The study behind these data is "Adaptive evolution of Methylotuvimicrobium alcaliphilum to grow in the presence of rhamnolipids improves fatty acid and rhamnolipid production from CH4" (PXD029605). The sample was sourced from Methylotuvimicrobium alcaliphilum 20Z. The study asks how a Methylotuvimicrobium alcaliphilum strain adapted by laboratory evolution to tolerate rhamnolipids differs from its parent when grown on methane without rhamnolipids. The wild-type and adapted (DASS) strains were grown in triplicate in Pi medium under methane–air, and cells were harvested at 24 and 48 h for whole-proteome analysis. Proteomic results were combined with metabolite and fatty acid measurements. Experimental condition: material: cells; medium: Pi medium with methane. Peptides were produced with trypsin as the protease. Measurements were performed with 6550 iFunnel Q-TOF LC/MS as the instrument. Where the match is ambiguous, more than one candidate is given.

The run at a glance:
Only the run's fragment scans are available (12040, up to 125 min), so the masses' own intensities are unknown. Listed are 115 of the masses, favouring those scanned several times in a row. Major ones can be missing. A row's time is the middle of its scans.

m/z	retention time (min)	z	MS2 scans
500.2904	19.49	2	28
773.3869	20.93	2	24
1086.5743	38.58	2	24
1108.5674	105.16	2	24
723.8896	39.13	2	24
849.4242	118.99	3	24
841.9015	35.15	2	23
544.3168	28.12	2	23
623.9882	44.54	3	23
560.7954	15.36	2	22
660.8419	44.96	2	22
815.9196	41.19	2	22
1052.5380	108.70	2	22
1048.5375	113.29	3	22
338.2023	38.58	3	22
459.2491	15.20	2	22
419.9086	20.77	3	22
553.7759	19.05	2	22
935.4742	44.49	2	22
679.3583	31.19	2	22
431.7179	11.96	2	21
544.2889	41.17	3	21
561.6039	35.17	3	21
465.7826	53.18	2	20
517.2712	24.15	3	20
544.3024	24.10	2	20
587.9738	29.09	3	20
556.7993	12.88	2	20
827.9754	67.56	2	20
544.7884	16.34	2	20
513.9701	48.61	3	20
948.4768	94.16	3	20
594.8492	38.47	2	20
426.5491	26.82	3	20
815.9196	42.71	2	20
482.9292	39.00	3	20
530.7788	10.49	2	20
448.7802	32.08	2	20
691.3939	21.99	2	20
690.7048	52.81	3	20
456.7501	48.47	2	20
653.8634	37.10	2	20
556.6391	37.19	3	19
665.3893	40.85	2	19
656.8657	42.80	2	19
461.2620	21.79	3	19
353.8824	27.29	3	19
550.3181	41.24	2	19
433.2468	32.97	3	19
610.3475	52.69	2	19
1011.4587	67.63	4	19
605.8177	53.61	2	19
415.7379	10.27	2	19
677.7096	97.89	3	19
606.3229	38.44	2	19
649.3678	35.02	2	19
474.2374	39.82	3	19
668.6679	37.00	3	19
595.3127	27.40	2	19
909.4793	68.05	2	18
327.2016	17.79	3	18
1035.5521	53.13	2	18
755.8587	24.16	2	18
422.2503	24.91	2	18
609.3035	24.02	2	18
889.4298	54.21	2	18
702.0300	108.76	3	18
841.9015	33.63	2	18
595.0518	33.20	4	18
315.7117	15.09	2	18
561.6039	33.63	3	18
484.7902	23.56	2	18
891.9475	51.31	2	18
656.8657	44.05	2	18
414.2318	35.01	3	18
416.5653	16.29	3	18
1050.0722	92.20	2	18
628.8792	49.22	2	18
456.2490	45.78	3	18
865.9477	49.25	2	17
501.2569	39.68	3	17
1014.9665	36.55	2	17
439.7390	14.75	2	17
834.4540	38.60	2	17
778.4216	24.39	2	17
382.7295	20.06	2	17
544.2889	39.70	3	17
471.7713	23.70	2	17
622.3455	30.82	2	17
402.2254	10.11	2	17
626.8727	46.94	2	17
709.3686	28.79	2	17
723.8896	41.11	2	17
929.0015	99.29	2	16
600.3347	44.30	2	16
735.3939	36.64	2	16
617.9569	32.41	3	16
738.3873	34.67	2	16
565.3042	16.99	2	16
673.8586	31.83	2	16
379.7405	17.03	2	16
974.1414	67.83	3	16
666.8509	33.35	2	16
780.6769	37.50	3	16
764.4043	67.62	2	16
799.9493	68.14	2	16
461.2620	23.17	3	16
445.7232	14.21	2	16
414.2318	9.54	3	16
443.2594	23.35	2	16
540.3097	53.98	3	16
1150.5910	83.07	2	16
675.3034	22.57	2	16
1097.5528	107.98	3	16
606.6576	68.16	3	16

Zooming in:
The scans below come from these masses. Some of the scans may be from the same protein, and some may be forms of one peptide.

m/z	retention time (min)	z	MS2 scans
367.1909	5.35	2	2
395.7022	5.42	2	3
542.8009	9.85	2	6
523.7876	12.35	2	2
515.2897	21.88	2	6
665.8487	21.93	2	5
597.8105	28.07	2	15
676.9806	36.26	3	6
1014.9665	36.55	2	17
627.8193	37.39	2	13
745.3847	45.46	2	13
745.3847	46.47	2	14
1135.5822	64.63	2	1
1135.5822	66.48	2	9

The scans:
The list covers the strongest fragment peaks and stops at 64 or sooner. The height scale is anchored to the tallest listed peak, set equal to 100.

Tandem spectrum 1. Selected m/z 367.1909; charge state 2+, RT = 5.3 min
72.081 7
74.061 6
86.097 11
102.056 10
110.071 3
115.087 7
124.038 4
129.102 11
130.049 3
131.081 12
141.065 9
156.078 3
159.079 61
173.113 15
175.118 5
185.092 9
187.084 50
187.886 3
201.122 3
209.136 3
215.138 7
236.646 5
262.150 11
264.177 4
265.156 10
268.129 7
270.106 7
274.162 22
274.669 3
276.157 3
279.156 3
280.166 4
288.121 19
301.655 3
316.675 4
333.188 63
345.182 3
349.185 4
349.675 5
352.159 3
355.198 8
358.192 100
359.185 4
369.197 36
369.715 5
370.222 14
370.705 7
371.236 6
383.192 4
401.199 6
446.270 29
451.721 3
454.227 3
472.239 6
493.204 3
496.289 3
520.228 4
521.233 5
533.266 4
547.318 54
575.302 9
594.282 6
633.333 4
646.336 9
Marked peaks:
ion	m/z
y1 +R	175.118
y2 +S	262.150
y3 +A	333.188
y4 +I	446.270
y5 +T	547.318
y5 2+	274.162
b3 +GET	288.121
b4 +I	401.199
b5 +A	472.239
y5-H2O 2+	265.156
b3-H2O	270.106
b4-H2O	383.192
b5-H2O	454.227
parent-H2O 2+	358.192
internal TI	215.138
Imm-T	74.061
Imm-L/I	86.097
Imm-E	102.056
Rank 1: GETIASR (highly likely, 90%)
Source protein: Transketolase (tkt, G4T0K3)

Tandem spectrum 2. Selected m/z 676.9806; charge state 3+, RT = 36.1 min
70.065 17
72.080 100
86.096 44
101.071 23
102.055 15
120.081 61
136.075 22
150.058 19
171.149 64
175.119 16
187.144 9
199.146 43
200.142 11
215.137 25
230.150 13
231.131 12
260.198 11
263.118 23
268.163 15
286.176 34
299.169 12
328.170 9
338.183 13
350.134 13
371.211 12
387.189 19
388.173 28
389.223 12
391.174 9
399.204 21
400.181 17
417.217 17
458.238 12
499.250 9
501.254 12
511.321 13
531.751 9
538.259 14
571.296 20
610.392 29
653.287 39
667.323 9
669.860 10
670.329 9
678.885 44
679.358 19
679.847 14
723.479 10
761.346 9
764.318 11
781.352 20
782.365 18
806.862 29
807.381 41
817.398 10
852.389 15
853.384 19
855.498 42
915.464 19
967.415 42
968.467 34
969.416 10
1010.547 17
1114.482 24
Marked peaks:
ion	m/z
y1 +R	175.119
y2 +Y	338.183
y4 +EA	538.259
y5 +D	653.287
y6 +Q	781.352
y6 2+	391.174
y7 +A	852.389
y8 +D	967.415
y9 +F	1114.482
y14 2+	806.862
b2 +VV	199.146
b3 +S	286.176
b4 +M	417.217
b9	915.464
y6-NH3	764.318
b3-H2O	268.163
b4-H2O	399.204
a2	171.149
a4	389.223
internal PSTN	400.181
internal PSTNV	499.250
Imm-P	70.065
Imm-V	72.080
Imm-Q	101.071
Imm-E	102.055
Imm-F	120.081
Imm-Y	136.075
Rank 1: VVSMPSTNVFDAQDEAYR (almost certain, 99%)
Source protein: Transketolase (tkt, G4T0K3)

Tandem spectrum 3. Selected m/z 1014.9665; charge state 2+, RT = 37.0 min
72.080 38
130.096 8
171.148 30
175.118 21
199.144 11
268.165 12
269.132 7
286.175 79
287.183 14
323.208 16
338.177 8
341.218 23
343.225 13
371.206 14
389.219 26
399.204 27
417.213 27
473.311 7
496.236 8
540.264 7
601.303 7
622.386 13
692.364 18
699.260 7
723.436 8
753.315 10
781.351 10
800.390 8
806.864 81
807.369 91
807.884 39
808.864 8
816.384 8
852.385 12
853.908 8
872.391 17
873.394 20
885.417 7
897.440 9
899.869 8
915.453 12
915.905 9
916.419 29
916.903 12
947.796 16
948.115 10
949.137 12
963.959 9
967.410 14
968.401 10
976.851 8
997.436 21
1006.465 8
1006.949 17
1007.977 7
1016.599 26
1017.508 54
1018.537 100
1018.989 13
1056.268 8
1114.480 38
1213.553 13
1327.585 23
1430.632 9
The same neutral mass as scan 2, in a different charge state. Shared peaks include scan 2's b9, y1, y2, y6, y7, y8, y9 and y14 2+.
Marked peaks:
ion	m/z
y1 +R	175.118
y2 +Y	338.177
y6	781.351
y7 +A	852.385
y8 +D	967.410
y9 +F	1114.480
y10 +V	1213.553
y11 +N	1327.585
y14 2+ +PST	806.864
y15 2+ +M	872.391
y16 2+ +S	915.905
b2 +VV	199.144
b3 +S	286.175
b4 +M	417.213
b6 +PS	601.303
b8 +TN	816.384
b9 +V	915.453
b3-H2O	268.165
b4-H2O	399.204
b9-H2O	897.440
a2	171.148
a4	389.219
parent-NH3 2+	1006.465
Imm-V	72.080
y14 2+ M+1	807.369
Rank 1: VVSMPSTNVFDAQDEAYR (almost certain, 99%)
Source protein: Transketolase (tkt, G4T0K3)

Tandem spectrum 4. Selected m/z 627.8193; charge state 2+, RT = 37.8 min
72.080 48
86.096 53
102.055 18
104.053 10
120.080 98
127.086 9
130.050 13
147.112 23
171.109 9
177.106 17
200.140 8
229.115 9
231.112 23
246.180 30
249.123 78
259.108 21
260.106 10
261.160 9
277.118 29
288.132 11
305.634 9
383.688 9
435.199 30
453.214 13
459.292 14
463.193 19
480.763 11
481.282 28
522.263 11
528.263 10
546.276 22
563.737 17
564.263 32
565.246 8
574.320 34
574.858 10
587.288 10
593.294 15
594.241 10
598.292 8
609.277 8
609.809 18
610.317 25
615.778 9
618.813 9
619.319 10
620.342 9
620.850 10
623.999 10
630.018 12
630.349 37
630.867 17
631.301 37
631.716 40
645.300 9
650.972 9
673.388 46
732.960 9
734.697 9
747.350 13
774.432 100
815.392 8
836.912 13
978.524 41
Marked peaks:
ion	m/z
y1 +K	147.112
y2 +V	246.180
y4 +NV	459.292
y5 +D	574.320
y6 +V	673.388
y7 +T	774.432
y9 +GF	978.524
b2 +EF	277.118
y9-H2O 2+	480.763
b2-H2O	259.108
b4-H2O	463.193
a1	102.055
a2	249.123
parent-H2O 2+	618.813
internal FGFT	453.214
Imm-V	72.080
Imm-F	120.080
parent-H2O 2+ M+1	619.319
Rank 1: EFGFTVDNVVK (almost certain, 99%)
Source protein: Transketolase (tkt, G4T0K3)

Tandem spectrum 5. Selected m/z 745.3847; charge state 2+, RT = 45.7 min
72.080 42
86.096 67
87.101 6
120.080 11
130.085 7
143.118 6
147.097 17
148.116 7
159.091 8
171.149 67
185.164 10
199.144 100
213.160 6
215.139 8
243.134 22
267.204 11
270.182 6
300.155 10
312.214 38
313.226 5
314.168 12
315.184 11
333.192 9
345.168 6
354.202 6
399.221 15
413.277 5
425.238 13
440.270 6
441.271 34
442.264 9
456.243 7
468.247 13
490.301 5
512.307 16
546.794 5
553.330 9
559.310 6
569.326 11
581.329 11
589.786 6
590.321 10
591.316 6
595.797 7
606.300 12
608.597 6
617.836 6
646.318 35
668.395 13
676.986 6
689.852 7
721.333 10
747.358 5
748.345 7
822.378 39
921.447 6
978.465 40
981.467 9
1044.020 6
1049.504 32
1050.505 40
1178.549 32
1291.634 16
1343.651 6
Marked peaks:
ion	m/z
y2 +WK	333.192
y4 +SW	606.300
y5 +D	721.333
y6 +T	822.378
y7 +V	921.447
y8 +G	978.465
y9 +A	1049.504
y10 +E	1178.549
y11 +I	1291.634
y11 2+	646.318
b2 +VV	199.144
b4 +IE	441.271
b5 +A	512.307
b6 +G	569.326
b7 +V	668.395
b12	1343.651
y1-NH3	130.085
y2-H2O	315.184
a2	171.149
a4	413.277
internal VI-CO	185.164
internal VI	213.160
internal IE-CO	215.139
internal IE	243.134
internal IEA	314.168
Imm-V	72.080
Imm-L/I	86.096
Imm-W	159.091
Imm-L/I M+1	87.101
y9 M+1	1050.505
Rank 1: VVIEAGVTDSWWK (almost certain, 99%)
Source protein: Transketolase (tkt, G4T0K3)

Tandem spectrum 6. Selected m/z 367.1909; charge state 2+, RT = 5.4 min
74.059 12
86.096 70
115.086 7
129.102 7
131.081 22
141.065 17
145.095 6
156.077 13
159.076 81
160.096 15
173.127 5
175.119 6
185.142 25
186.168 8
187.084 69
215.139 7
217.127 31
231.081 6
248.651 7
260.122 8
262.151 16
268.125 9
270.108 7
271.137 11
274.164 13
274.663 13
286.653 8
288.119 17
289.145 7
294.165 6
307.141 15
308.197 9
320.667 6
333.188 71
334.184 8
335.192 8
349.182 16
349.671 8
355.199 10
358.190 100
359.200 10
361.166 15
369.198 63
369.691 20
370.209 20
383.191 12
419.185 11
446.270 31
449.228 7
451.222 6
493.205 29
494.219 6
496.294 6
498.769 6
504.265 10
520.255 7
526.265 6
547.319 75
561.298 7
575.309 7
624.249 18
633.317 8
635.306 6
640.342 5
The same precursor as scan 1 and at about the same time. The peaks in common include scan 1's b3, y1, y2, y3, y4, y5 and y5 2+.
Marked peaks:
ion	m/z
y1 +R	175.119
y2 +S	262.151
y3 +A	333.188
y4 +I	446.270
y5 +T	547.319
y5 2+	274.164
b3 +GET	288.119
b3-H2O	270.108
b4-H2O	383.191
a2	159.076
a3	260.122
parent-H2O 2+	358.190
internal TI	215.139
Imm-T	74.059
Imm-L/I	86.096
Rank 1: GETIASR (highly likely, 90%)
Source protein: Transketolase (tkt, G4T0K3)

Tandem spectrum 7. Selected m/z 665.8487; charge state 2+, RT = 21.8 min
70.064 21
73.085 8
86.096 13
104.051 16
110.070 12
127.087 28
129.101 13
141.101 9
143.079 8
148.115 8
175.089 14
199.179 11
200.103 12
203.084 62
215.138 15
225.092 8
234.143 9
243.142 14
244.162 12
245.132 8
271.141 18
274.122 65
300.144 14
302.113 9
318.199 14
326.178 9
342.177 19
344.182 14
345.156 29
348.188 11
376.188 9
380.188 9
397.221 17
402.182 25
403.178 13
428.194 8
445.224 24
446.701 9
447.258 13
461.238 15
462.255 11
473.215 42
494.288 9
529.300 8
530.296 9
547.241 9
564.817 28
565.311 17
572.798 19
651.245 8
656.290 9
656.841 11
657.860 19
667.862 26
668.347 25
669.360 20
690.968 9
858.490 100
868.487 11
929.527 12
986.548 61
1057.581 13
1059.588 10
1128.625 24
Marked peaks:
ion	m/z
y2 +SK	234.143
y4 +DI	462.255
y8	858.490
y9 +A	929.527
y10 +G	986.548
y11 +A	1057.581
y11 2+	529.300
y12 +A	1128.625
y12 2+	564.817
b2 +AM	203.084
b3 +A	274.122
b4 +A	345.156
b5 +G	402.182
b6 +A	473.215
y1-H2O	129.101
y4-NH3	445.224
a2	175.089
parent-H2O 2+	656.841
internal AAG	200.103
internal AAGA	271.141
Imm-P	70.064
Imm-L/I	86.096
Imm-M	104.051
Rank 1: AMAAGAPVTVDISK (highly likely, 90%)
Source protein: Ubiquinol-cytochrome c reductase iron-sulfur subunit (petA, G4T0P9)

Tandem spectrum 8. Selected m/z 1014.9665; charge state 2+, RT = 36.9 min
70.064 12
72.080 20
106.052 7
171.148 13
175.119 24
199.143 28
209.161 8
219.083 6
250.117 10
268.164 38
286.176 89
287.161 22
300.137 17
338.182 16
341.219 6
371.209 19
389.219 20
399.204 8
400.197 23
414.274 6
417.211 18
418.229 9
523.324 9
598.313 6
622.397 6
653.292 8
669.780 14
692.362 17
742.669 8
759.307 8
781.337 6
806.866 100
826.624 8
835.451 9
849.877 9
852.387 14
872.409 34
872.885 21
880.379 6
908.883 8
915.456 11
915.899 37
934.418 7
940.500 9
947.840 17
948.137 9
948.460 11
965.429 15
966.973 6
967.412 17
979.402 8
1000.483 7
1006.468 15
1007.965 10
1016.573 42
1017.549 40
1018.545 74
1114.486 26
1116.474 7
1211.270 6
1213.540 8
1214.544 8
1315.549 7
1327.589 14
The same precursor as scan 3 and at about the same time. The peaks in common include that scan's y6, y7, y8, y9, y10, y11, y14 2+ and y16 2+.
Marked peaks:
ion	m/z
y1 +R	175.119
y2 +Y	338.182
y5 +DEA	653.292
y6 +Q	781.337
y7 +A	852.387
y8 +D	967.412
y9 +F	1114.486
y10 +V	1213.540
y11 +N	1327.589
y14 2+ +PST	806.866
y16 2+ +SM	915.899
y17 2+ +V	965.429
b2 +VV	199.143
b3 +S	286.176
b4 +M	417.211
b9	915.456
b3-H2O	268.164
b4-H2O	399.204
a2	171.148
a4	389.219
parent-NH3 2+	1006.468
Imm-P	70.064
Imm-V	72.080
y10 M+1	1214.544
Rank 1: VVSMPSTNVFDAQDEAYR (almost certain, 99%)
Source protein: Transketolase (tkt, G4T0K3)

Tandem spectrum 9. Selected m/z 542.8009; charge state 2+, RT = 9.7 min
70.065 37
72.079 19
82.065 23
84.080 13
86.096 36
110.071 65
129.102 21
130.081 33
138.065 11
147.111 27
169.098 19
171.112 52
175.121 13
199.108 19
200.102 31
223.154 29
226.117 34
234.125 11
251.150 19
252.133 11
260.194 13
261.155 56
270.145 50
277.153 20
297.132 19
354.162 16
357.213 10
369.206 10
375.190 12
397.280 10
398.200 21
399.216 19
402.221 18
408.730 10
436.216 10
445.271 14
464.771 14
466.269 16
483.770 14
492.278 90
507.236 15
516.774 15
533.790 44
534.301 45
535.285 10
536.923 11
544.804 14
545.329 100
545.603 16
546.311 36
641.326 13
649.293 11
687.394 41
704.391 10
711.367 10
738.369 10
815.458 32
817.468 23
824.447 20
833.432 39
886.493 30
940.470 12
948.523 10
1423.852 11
Marked peaks:
ion	m/z
y1 +K	147.111
y2 +N	261.155
y4 +AI	445.271
y6 +IE	687.394
y7 +Q	815.458
y8 +A	886.493
y9 2+ +P	492.278
b2 +TP	199.108
b3 +A	270.145
b4 +Q	398.200
b7 +IEA	711.367
b8 +I	824.447
y1-H2O	129.102
y3-NH3	357.213
y9-NH3 2+	483.770
b3-H2O	252.133
a2	171.112
parent-H2O 2+	533.790
Imm-P	70.065
Imm-K-NH3	84.080
Imm-L/I	86.096
Rank 1: TPAQIEAINK (almost certain, 99%)
Source protein: Transketolase (tkt, G4T0K3)

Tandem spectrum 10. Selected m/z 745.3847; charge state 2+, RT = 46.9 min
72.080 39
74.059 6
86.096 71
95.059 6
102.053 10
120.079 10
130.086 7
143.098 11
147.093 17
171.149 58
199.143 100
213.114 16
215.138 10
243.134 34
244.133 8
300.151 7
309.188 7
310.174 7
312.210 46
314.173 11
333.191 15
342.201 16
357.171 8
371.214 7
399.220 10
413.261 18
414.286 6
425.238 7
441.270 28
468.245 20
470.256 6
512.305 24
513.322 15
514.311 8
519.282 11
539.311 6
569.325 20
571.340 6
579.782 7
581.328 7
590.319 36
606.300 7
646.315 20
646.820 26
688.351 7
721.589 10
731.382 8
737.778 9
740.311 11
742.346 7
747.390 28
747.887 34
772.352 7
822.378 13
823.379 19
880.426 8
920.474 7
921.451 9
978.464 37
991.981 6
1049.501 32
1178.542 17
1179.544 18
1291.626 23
Same precursor as scan 5. Shared peaks include scan 5's y4, y6, y7, y8, y9, y10, y11 and y11 2+.
Marked peaks:
ion	m/z
y2 +WK	333.191
y4 +SW	606.300
y6 +TD	822.378
y7 +V	921.451
y8 +G	978.464
y9 +A	1049.501
y10 +E	1178.542
y11 +I	1291.626
y11 2+	646.315
b2 +VV	199.143
b4 +IE	441.270
b5 +A	512.305
b6 +G	569.325
y1-NH3	130.086
a2	171.149
internal IE-CO	215.138
internal IE	243.134
internal IEA	314.173
internal VIE	342.201
Imm-V	72.080
Imm-T	74.059
Imm-L/I	86.096
Imm-E	102.053
y11 2+ M+1	646.820
y10 M+1	1179.544
Rank 1: VVIEAGVTDSWWK (almost certain, 99%)
Source protein: Transketolase (tkt, G4T0K3)

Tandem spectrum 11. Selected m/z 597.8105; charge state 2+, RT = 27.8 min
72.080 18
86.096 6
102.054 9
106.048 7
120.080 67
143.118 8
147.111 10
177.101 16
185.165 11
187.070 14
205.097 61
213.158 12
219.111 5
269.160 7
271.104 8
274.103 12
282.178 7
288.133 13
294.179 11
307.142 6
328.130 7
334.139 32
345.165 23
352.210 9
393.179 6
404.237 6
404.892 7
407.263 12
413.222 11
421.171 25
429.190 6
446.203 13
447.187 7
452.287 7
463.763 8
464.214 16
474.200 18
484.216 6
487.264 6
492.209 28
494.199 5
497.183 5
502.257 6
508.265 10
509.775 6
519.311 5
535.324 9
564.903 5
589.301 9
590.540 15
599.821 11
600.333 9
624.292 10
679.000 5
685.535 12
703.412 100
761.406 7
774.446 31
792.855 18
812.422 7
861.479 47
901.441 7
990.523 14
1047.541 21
Marked peaks:
ion	m/z
y1 +K	147.111
y2 +F	294.179
y3 +L	407.263
y5 +GA	535.324
y7 +PA	703.412
y7 2+	352.210
y8 +A	774.446
y9 +S	861.479
y10 +E	990.523
y11 +G	1047.541
b2 +FG	205.097
b3 +E	334.139
b4 +S	421.171
b5 +A	492.209
b10	901.441
b5-H2O	474.200
a2	177.101
a4	393.179
a5	464.214
parent-NH3 2+	589.301
internal GE	187.070
internal GES	274.103
Imm-L/I	86.096
Imm-E	102.054
Imm-F	120.080
Rank 1: FGESAPAGALFK (almost certain, 99%)
Source protein: Transketolase (tkt, G4T0K3)

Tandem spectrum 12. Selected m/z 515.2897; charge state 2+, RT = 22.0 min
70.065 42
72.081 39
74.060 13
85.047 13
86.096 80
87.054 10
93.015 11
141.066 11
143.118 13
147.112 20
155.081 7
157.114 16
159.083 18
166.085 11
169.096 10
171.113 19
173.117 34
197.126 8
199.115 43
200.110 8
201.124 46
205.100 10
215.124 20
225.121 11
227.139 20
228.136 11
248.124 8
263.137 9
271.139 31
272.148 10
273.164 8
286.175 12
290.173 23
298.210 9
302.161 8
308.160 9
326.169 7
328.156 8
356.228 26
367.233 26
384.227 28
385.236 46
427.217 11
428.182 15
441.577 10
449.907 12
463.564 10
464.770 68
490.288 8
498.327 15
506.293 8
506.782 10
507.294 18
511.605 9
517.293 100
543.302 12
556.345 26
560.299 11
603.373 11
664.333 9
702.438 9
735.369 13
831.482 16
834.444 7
Marked peaks:
ion	m/z
y1 +K	147.112
y4 +ETL	490.288
y5 +L	603.373
y6 +V	702.438
y7 +E	831.482
y8 2+ +P	464.770
b4	427.217
a1	74.060
a2	171.113
parent-H2O 2+	506.293
parent-NH3 2+	506.782
internal PEV-H2O	308.160
internal PEV	326.169
Imm-P	70.065
Imm-V	72.081
Imm-L/I	86.096
Rank 1: TPEVLETLK (highly likely, 90%)
Source protein: Ubiquinol-cytochrome c reductase iron-sulfur subunit (petA, G4T0P9)

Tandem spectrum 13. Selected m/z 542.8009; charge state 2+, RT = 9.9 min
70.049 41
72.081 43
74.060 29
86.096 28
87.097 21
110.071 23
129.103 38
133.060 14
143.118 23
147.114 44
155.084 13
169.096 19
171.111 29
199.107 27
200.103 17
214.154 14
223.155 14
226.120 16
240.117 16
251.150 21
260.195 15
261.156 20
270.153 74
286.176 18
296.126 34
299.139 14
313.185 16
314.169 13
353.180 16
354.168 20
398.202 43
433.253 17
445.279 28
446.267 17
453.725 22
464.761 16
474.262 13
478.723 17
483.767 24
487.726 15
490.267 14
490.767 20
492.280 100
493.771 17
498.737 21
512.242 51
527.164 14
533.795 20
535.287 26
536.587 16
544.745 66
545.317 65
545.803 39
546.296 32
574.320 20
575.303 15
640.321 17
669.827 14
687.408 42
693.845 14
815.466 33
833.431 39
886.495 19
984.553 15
Same precursor as scan 9 and at about the same time. The peaks in common include that scan's b4, y1, y2, y4, y6, y7, y8 and y9 2+.
Marked peaks:
ion	m/z
y1 +K	147.114
y2 +N	261.156
y4 +AI	445.279
y5 +E	574.320
y6 +I	687.408
y7 +Q	815.466
y8 +A	886.495
y9 2+ +P	492.280
b2 +TP	199.107
b4 +AQ	398.202
b6 +IE	640.321
y1-H2O	129.103
y9-NH3 2+	483.767
a1	74.060
a2	171.111
parent-H2O 2+	533.795
internal AQI	313.185
internal IEA	314.169
Imm-L/I	86.096
Rank 1: TPAQIEAINK (almost certain, 99%)
Source protein: Transketolase (tkt, G4T0K3)

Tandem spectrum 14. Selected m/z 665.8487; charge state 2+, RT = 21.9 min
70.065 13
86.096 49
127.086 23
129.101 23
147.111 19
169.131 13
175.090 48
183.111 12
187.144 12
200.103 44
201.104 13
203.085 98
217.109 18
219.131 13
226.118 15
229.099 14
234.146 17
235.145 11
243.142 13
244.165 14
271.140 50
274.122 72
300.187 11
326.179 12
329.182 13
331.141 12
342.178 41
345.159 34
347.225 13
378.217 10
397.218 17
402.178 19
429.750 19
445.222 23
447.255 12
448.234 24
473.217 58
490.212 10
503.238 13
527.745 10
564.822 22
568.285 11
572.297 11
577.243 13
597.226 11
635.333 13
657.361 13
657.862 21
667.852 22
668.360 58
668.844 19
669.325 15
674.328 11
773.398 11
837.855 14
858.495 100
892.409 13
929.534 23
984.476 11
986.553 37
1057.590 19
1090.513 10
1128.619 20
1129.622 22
Same precursor as scan 7 and at about the same time. The peaks in common include that scan's b6, y2, y8, y9, y10, y11, y12 and y12 2+.
Marked peaks:
ion	m/z
y1 +K	147.111
y2 +S	234.146
y3 +I	347.225
y8	858.495
y8 2+	429.750
y9 +A	929.534
y10 +G	986.553
y11 +A	1057.590
y12 +A	1128.619
y12 2+	564.822
b2 +AM	203.085
b3 +A	274.122
b4 +A	345.159
b5 +G	402.178
b6 +A	473.217
b11	984.476
y1-H2O	129.101
y4-NH3	445.222
a2	175.090
internal AAG	200.103
internal GAP	226.118
internal AAGA	271.140
internal MAAG	331.141
Imm-P	70.065
Imm-L/I	86.096
internal AAG M+1	201.104
y12 M+1	1129.622
Rank 1: AMAAGAPVTVDISK (highly likely, 90%)
Source protein: Ubiquinol-cytochrome c reductase iron-sulfur subunit (petA, G4T0P9)

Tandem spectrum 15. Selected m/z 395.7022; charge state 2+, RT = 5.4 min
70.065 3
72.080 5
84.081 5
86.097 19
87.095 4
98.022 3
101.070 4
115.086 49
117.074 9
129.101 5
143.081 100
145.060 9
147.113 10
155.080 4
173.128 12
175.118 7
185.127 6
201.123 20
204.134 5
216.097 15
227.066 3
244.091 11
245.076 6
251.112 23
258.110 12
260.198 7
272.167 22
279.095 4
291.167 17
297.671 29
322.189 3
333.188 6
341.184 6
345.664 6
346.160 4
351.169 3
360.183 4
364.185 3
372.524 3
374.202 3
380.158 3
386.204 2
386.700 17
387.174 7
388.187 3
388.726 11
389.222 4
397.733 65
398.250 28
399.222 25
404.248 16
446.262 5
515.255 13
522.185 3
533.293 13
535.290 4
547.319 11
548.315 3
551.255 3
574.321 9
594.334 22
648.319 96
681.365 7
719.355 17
Marked peaks:
ion	m/z
y1 +K	147.113
y2 +G	204.134
y3 +S	291.167
y4 +L	404.248
y5 +E	533.293
y6 +D	648.319
y7 +A	719.355
y7 2+	360.183
b2 +AA	143.081
b3 +D	258.110
y1-H2O	129.101
a2	115.086
parent-H2O 2+	386.700
internal SG	145.060
internal LS-CO	173.128
internal LS	201.123
internal DE-H2O	227.066
internal DE	245.076
Imm-K-NH3	84.081
Imm-L/I	86.097
Rank 1: AADELSGK (highly likely, 90%)
Source protein: Transketolase (tkt, G4T0K3)

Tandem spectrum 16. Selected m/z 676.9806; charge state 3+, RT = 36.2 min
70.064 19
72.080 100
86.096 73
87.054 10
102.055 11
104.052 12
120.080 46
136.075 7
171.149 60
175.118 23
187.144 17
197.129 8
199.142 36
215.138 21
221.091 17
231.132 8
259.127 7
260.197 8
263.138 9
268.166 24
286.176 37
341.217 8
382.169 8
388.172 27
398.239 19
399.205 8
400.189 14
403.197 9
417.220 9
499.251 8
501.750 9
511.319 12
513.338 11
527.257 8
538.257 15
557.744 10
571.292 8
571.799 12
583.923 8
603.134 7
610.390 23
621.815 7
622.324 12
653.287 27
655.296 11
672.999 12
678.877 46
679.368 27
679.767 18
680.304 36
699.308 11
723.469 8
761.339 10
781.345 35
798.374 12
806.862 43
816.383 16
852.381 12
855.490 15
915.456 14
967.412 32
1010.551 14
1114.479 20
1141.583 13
The same precursor as scan 2 and at about the same time. Shared peaks include that scan's y1, y4, y5, y6, y7, y8, y9 and y14 2+.
Marked peaks:
ion	m/z
y1 +R	175.118
y4 +EAY	538.257
y5 +D	653.287
y6 +Q	781.345
y7 +A	852.381
y8 +D	967.412
y9 +F	1114.479
y9 2+	557.744
y14 2+	806.862
b2 +VV	199.142
b3 +S	286.176
b4 +M	417.220
b8	816.383
b9 +V	915.456
y6-H2O 2+	382.169
y11-H2O 2+	655.296
b3-H2O	268.166
b4-H2O	399.205
b8-H2O	798.374
a2	171.149
internal PSTNV	499.251
Imm-P	70.064
Imm-V	72.080
Imm-N	87.054
Imm-E	102.055
Imm-M	104.052
Imm-F	120.080
Imm-Y	136.075
Rank 1: VVSMPSTNVFDAQDEAYR (almost certain, 99%)
Source protein: Transketolase (tkt, G4T0K3)

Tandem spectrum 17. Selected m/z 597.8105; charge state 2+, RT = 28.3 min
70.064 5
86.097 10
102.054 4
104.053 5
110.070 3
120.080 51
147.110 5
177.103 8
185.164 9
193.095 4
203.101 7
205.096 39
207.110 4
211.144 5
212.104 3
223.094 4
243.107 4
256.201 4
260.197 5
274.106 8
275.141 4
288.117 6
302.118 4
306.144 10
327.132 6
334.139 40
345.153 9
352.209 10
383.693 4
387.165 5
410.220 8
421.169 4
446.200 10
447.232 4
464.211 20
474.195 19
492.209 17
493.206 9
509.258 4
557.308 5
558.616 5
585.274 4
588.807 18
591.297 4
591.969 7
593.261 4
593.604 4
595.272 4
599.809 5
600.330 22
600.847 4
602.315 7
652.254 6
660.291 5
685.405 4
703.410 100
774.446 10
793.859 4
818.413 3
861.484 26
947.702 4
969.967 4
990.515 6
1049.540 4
Same precursor as scan 11. The peaks in common include scan 11's b4, b5, y1, y7, y7 2+, y8, y9 and y10.
Marked peaks:
ion	m/z
y1 +K	147.110
y7	703.410
y7 2+	352.209
y8 +A	774.446
y9 +S	861.484
y10 +E	990.515
b2 +FG	205.096
b3 +E	334.139
b4 +S	421.169
b5 +A	492.209
b7 +PA	660.291
b5-H2O	474.195
a2	177.103
a3	306.144
a5	464.211
parent-H2O 2+	588.807
internal ESA	288.117
internal PAGALF	557.308
Imm-P	70.064
Imm-L/I	86.097
Imm-E	102.054
Imm-F	120.080
Rank 1: FGESAPAGALFK (highly likely, 90%)
Source protein: Transketolase (tkt, G4T0K3)

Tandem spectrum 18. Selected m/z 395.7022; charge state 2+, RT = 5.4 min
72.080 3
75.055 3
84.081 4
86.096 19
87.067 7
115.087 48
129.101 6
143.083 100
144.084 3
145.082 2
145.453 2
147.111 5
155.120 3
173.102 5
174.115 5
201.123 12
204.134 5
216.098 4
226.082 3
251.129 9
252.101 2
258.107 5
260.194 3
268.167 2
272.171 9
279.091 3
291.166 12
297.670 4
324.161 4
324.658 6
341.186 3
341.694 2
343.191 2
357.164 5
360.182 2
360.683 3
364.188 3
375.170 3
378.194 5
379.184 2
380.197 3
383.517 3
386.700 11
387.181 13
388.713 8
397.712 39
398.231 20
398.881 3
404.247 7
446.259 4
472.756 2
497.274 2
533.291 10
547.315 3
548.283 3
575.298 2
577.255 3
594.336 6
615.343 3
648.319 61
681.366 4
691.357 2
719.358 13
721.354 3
Same precursor as scan 15 and at about the same time. The peaks in common include that scan's y1, y2, y3, y4, y5, y6, y7 and y7 2+.
Marked peaks:
ion	m/z
y1 +K	147.111
y2 +G	204.134
y3 +S	291.166
y4 +L	404.247
y5 +E	533.291
y6 +D	648.319
y6 2+	324.658
y7 +A	719.358
y7 2+	360.182
b2 +AA	143.083
b3 +D	258.107
y1-H2O	129.101
a2	115.087
parent-H2O 2+	386.700
parent-NH3 2+	387.181
internal LS	201.123
Imm-K-NH3	84.081
Imm-L/I	86.096
b2 M+1	144.084
Rank 1: AADELSGK (highly likely, 90%)
Source protein: Transketolase (tkt, G4T0K3)

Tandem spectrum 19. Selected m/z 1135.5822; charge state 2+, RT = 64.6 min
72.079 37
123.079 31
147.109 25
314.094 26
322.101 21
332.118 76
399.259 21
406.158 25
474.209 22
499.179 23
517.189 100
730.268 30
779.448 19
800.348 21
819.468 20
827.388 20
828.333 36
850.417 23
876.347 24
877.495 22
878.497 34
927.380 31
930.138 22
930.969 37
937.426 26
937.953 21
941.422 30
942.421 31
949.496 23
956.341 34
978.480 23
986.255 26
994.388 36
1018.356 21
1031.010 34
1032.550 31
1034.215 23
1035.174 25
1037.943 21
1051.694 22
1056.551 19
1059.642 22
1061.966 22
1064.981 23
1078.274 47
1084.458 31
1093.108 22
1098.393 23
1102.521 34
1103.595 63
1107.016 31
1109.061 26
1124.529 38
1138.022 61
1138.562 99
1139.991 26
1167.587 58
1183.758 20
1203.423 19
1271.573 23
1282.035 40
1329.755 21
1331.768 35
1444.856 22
Marked peaks:
ion	m/z
y10	1032.550
y11 +A	1103.595
y13 +LI	1329.755
y17 2+	877.495
b5	517.189
b8 +PDV	828.333
b9 +I	941.422
b11 +LI	1167.587
b3-H2O	314.094
b5-H2O	499.179
internal LIAT	399.259
Imm-V	72.079
b9 M+1	942.421
Rank 1: DSEGQPDVILIATGSEVELAVK (about even, 60%)
Source protein: Transketolase (tkt, G4T0K3), if the peptide is right

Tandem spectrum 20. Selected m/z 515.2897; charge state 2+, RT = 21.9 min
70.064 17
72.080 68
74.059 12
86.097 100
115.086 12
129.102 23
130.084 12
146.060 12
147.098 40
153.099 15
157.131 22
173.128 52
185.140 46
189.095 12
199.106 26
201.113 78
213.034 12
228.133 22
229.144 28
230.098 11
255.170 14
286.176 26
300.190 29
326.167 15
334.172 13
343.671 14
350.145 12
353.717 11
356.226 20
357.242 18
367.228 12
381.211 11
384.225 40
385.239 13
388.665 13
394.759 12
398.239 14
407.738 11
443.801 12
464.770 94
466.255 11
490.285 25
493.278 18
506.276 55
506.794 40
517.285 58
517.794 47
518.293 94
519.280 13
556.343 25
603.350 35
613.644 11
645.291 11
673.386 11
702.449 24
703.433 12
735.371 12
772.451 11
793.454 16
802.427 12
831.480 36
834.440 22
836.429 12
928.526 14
The same precursor as scan 12 and at about the same time. Recurring here: that scan's y4, y6, y7 and y8 2+.
Marked peaks:
ion	m/z
y4	490.285
y6 +VL	702.449
y7 +E	831.480
y8 +P	928.526
y8 2+	464.770
b2 +TP	199.106
y1-H2O	129.102
y1-NH3	130.084
y7-NH3 2+	407.738
a1	74.059
internal PEV	326.167
Imm-P	70.064
Imm-V	72.080
Imm-L/I	86.097
Rank 1: TPEVLETLK (highly likely, 90%)
Source protein: Ubiquinol-cytochrome c reductase iron-sulfur subunit (petA, G4T0P9)

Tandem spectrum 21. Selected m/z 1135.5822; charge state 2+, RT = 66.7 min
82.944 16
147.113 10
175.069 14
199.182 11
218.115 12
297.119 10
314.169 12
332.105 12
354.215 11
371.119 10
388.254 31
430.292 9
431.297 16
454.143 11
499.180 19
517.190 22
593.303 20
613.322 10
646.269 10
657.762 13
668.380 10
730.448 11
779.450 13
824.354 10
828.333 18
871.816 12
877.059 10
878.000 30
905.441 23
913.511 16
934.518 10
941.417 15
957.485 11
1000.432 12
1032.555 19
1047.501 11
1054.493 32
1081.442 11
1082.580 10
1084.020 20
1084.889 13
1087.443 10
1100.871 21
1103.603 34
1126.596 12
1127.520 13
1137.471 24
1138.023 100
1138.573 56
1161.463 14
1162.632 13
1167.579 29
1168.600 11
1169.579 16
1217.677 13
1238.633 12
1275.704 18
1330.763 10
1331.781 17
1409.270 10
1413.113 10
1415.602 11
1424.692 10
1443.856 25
Marked peaks:
ion	m/z
y1 +K	147.113
y10	1032.555
y11 +A	1103.603
b3 +DSE	332.105
b5 +GQ	517.190
b8 +PDV	828.333
b9 +I	941.417
b10 +L	1054.493
b11 +I	1167.579
b12 +A	1238.633
y9-H2O	913.511
b4-H2O	371.119
b5-H2O	499.180
a2	175.069
parent-H2O 2+	1126.596
internal ELA	314.169
Rank 1: DSEGQPDVILIATGSEVELAVK (highly likely, 90%)
Source protein: Transketolase (tkt, G4T0K3)

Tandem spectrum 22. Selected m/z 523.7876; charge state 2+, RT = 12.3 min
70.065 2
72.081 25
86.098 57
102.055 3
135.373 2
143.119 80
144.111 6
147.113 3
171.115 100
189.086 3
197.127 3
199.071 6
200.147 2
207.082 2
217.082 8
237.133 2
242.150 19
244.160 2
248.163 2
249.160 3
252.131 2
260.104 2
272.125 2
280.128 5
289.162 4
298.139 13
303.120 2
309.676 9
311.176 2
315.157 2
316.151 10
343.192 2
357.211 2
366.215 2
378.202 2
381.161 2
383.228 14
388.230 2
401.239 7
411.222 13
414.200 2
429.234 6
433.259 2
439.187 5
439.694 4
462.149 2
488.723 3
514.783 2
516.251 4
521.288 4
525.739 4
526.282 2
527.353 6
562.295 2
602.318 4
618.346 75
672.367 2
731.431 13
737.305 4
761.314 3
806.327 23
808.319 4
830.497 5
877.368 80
Marked peaks:
ion	m/z
y1 +K	147.113
y2 +T	248.163
y5 +SSV	521.288
y6 +P	618.346
y6 2+	309.676
y7 +L	731.431
y7 2+	366.215
y8 +V	830.497
b2 +ES	217.082
b3 +V	316.151
b4 +L	429.234
b5 +P	526.282
y7-H2O 2+	357.211
b2-H2O	199.071
b3-H2O	298.139
b4-H2O	411.222
a1	102.055
a2	189.086
a4	401.239
parent-H2O 2+	514.783
internal PSS	272.125
Imm-P	70.065
Imm-V	72.081
Imm-L/I	86.098
Rank 1: ESVLPSSVTK (almost certain, 99%)
Source protein: Transketolase (tkt, G4T0K3)

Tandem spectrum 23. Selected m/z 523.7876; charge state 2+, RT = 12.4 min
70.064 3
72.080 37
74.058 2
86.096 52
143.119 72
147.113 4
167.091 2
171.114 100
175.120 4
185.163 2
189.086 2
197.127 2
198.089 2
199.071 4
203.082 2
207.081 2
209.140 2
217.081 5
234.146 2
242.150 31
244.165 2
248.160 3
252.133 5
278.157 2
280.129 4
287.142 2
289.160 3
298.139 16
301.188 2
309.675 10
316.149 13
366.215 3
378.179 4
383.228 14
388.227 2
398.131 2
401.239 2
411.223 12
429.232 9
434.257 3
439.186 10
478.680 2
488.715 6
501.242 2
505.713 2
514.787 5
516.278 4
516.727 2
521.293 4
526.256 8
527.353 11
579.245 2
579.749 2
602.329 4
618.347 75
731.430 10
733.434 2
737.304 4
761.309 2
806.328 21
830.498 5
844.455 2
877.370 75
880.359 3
Same precursor as scan 22 and at about the same time. The peaks in common include that scan's y1, y2, y5, y6, y6 2+, y7, y7 2+ and y8.
Marked peaks:
ion	m/z
y1 +K	147.113
y2 +T	248.160
y4 +SV	434.257
y5 +S	521.293
y6 +P	618.347
y6 2+	309.675
y7 +L	731.430
y7 2+	366.215
y8 +V	830.498
b2 +ES	217.081
b3 +V	316.149
b4 +L	429.232
b2-H2O	199.071
b3-H2O	298.139
b4-H2O	411.223
a2	189.086
a4	401.239
parent-H2O 2+	514.787
Imm-P	70.064
Imm-V	72.080
Imm-L/I	86.096
Rank 1: ESVLPSSVTK (almost certain, 99%)
Source protein: Transketolase (tkt, G4T0K3)

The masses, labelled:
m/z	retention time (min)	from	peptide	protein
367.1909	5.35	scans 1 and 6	GETIASR	tkt
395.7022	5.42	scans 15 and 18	AADELSGK	tkt
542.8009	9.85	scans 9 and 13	TPAQIEAINK	tkt
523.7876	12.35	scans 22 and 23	ESVLPSSVTK	tkt
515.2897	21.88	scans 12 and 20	TPEVLETLK	petA
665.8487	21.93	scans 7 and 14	AMAAGAPVTVDISK	petA
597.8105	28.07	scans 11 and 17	FGESAPAGALFK	tkt
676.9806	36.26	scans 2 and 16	VVSMPSTNVFDAQDEAYR	tkt
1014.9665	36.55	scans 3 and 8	VVSMPSTNVFDAQDEAYR	tkt
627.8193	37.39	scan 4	EFGFTVDNVVK	tkt
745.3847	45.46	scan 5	VVIEAGVTDSWWK	tkt
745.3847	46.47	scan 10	VVIEAGVTDSWWK	tkt
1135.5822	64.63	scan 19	DSEGQPDVILIATGSEVELAVK (uncertain)	tkt, if the peptide is right
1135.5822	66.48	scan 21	DSEGQPDVILIATGSEVELAVK	tkt

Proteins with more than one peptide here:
- Scans 1, 2, 3, 4, 5, 6, 8, 9, 10, 11, 13, 15, 16, 17, 18, 21, 22 and 23: 9 peptides of Transketolase (tkt, G4T0K3). These scans cover residues 358-364, 536-545, 552-581, 587-614, 616-628 and 642-664 of its 670 residues. Scan 19 may belong here too.
- Scans 7, 12, 14 and 20: 2 peptides of Ubiquinol-cytochrome c reductase iron-sulfur subunit (petA, G4T0P9). These scans cover residues 43-56 and 78-86 of its 199 residues.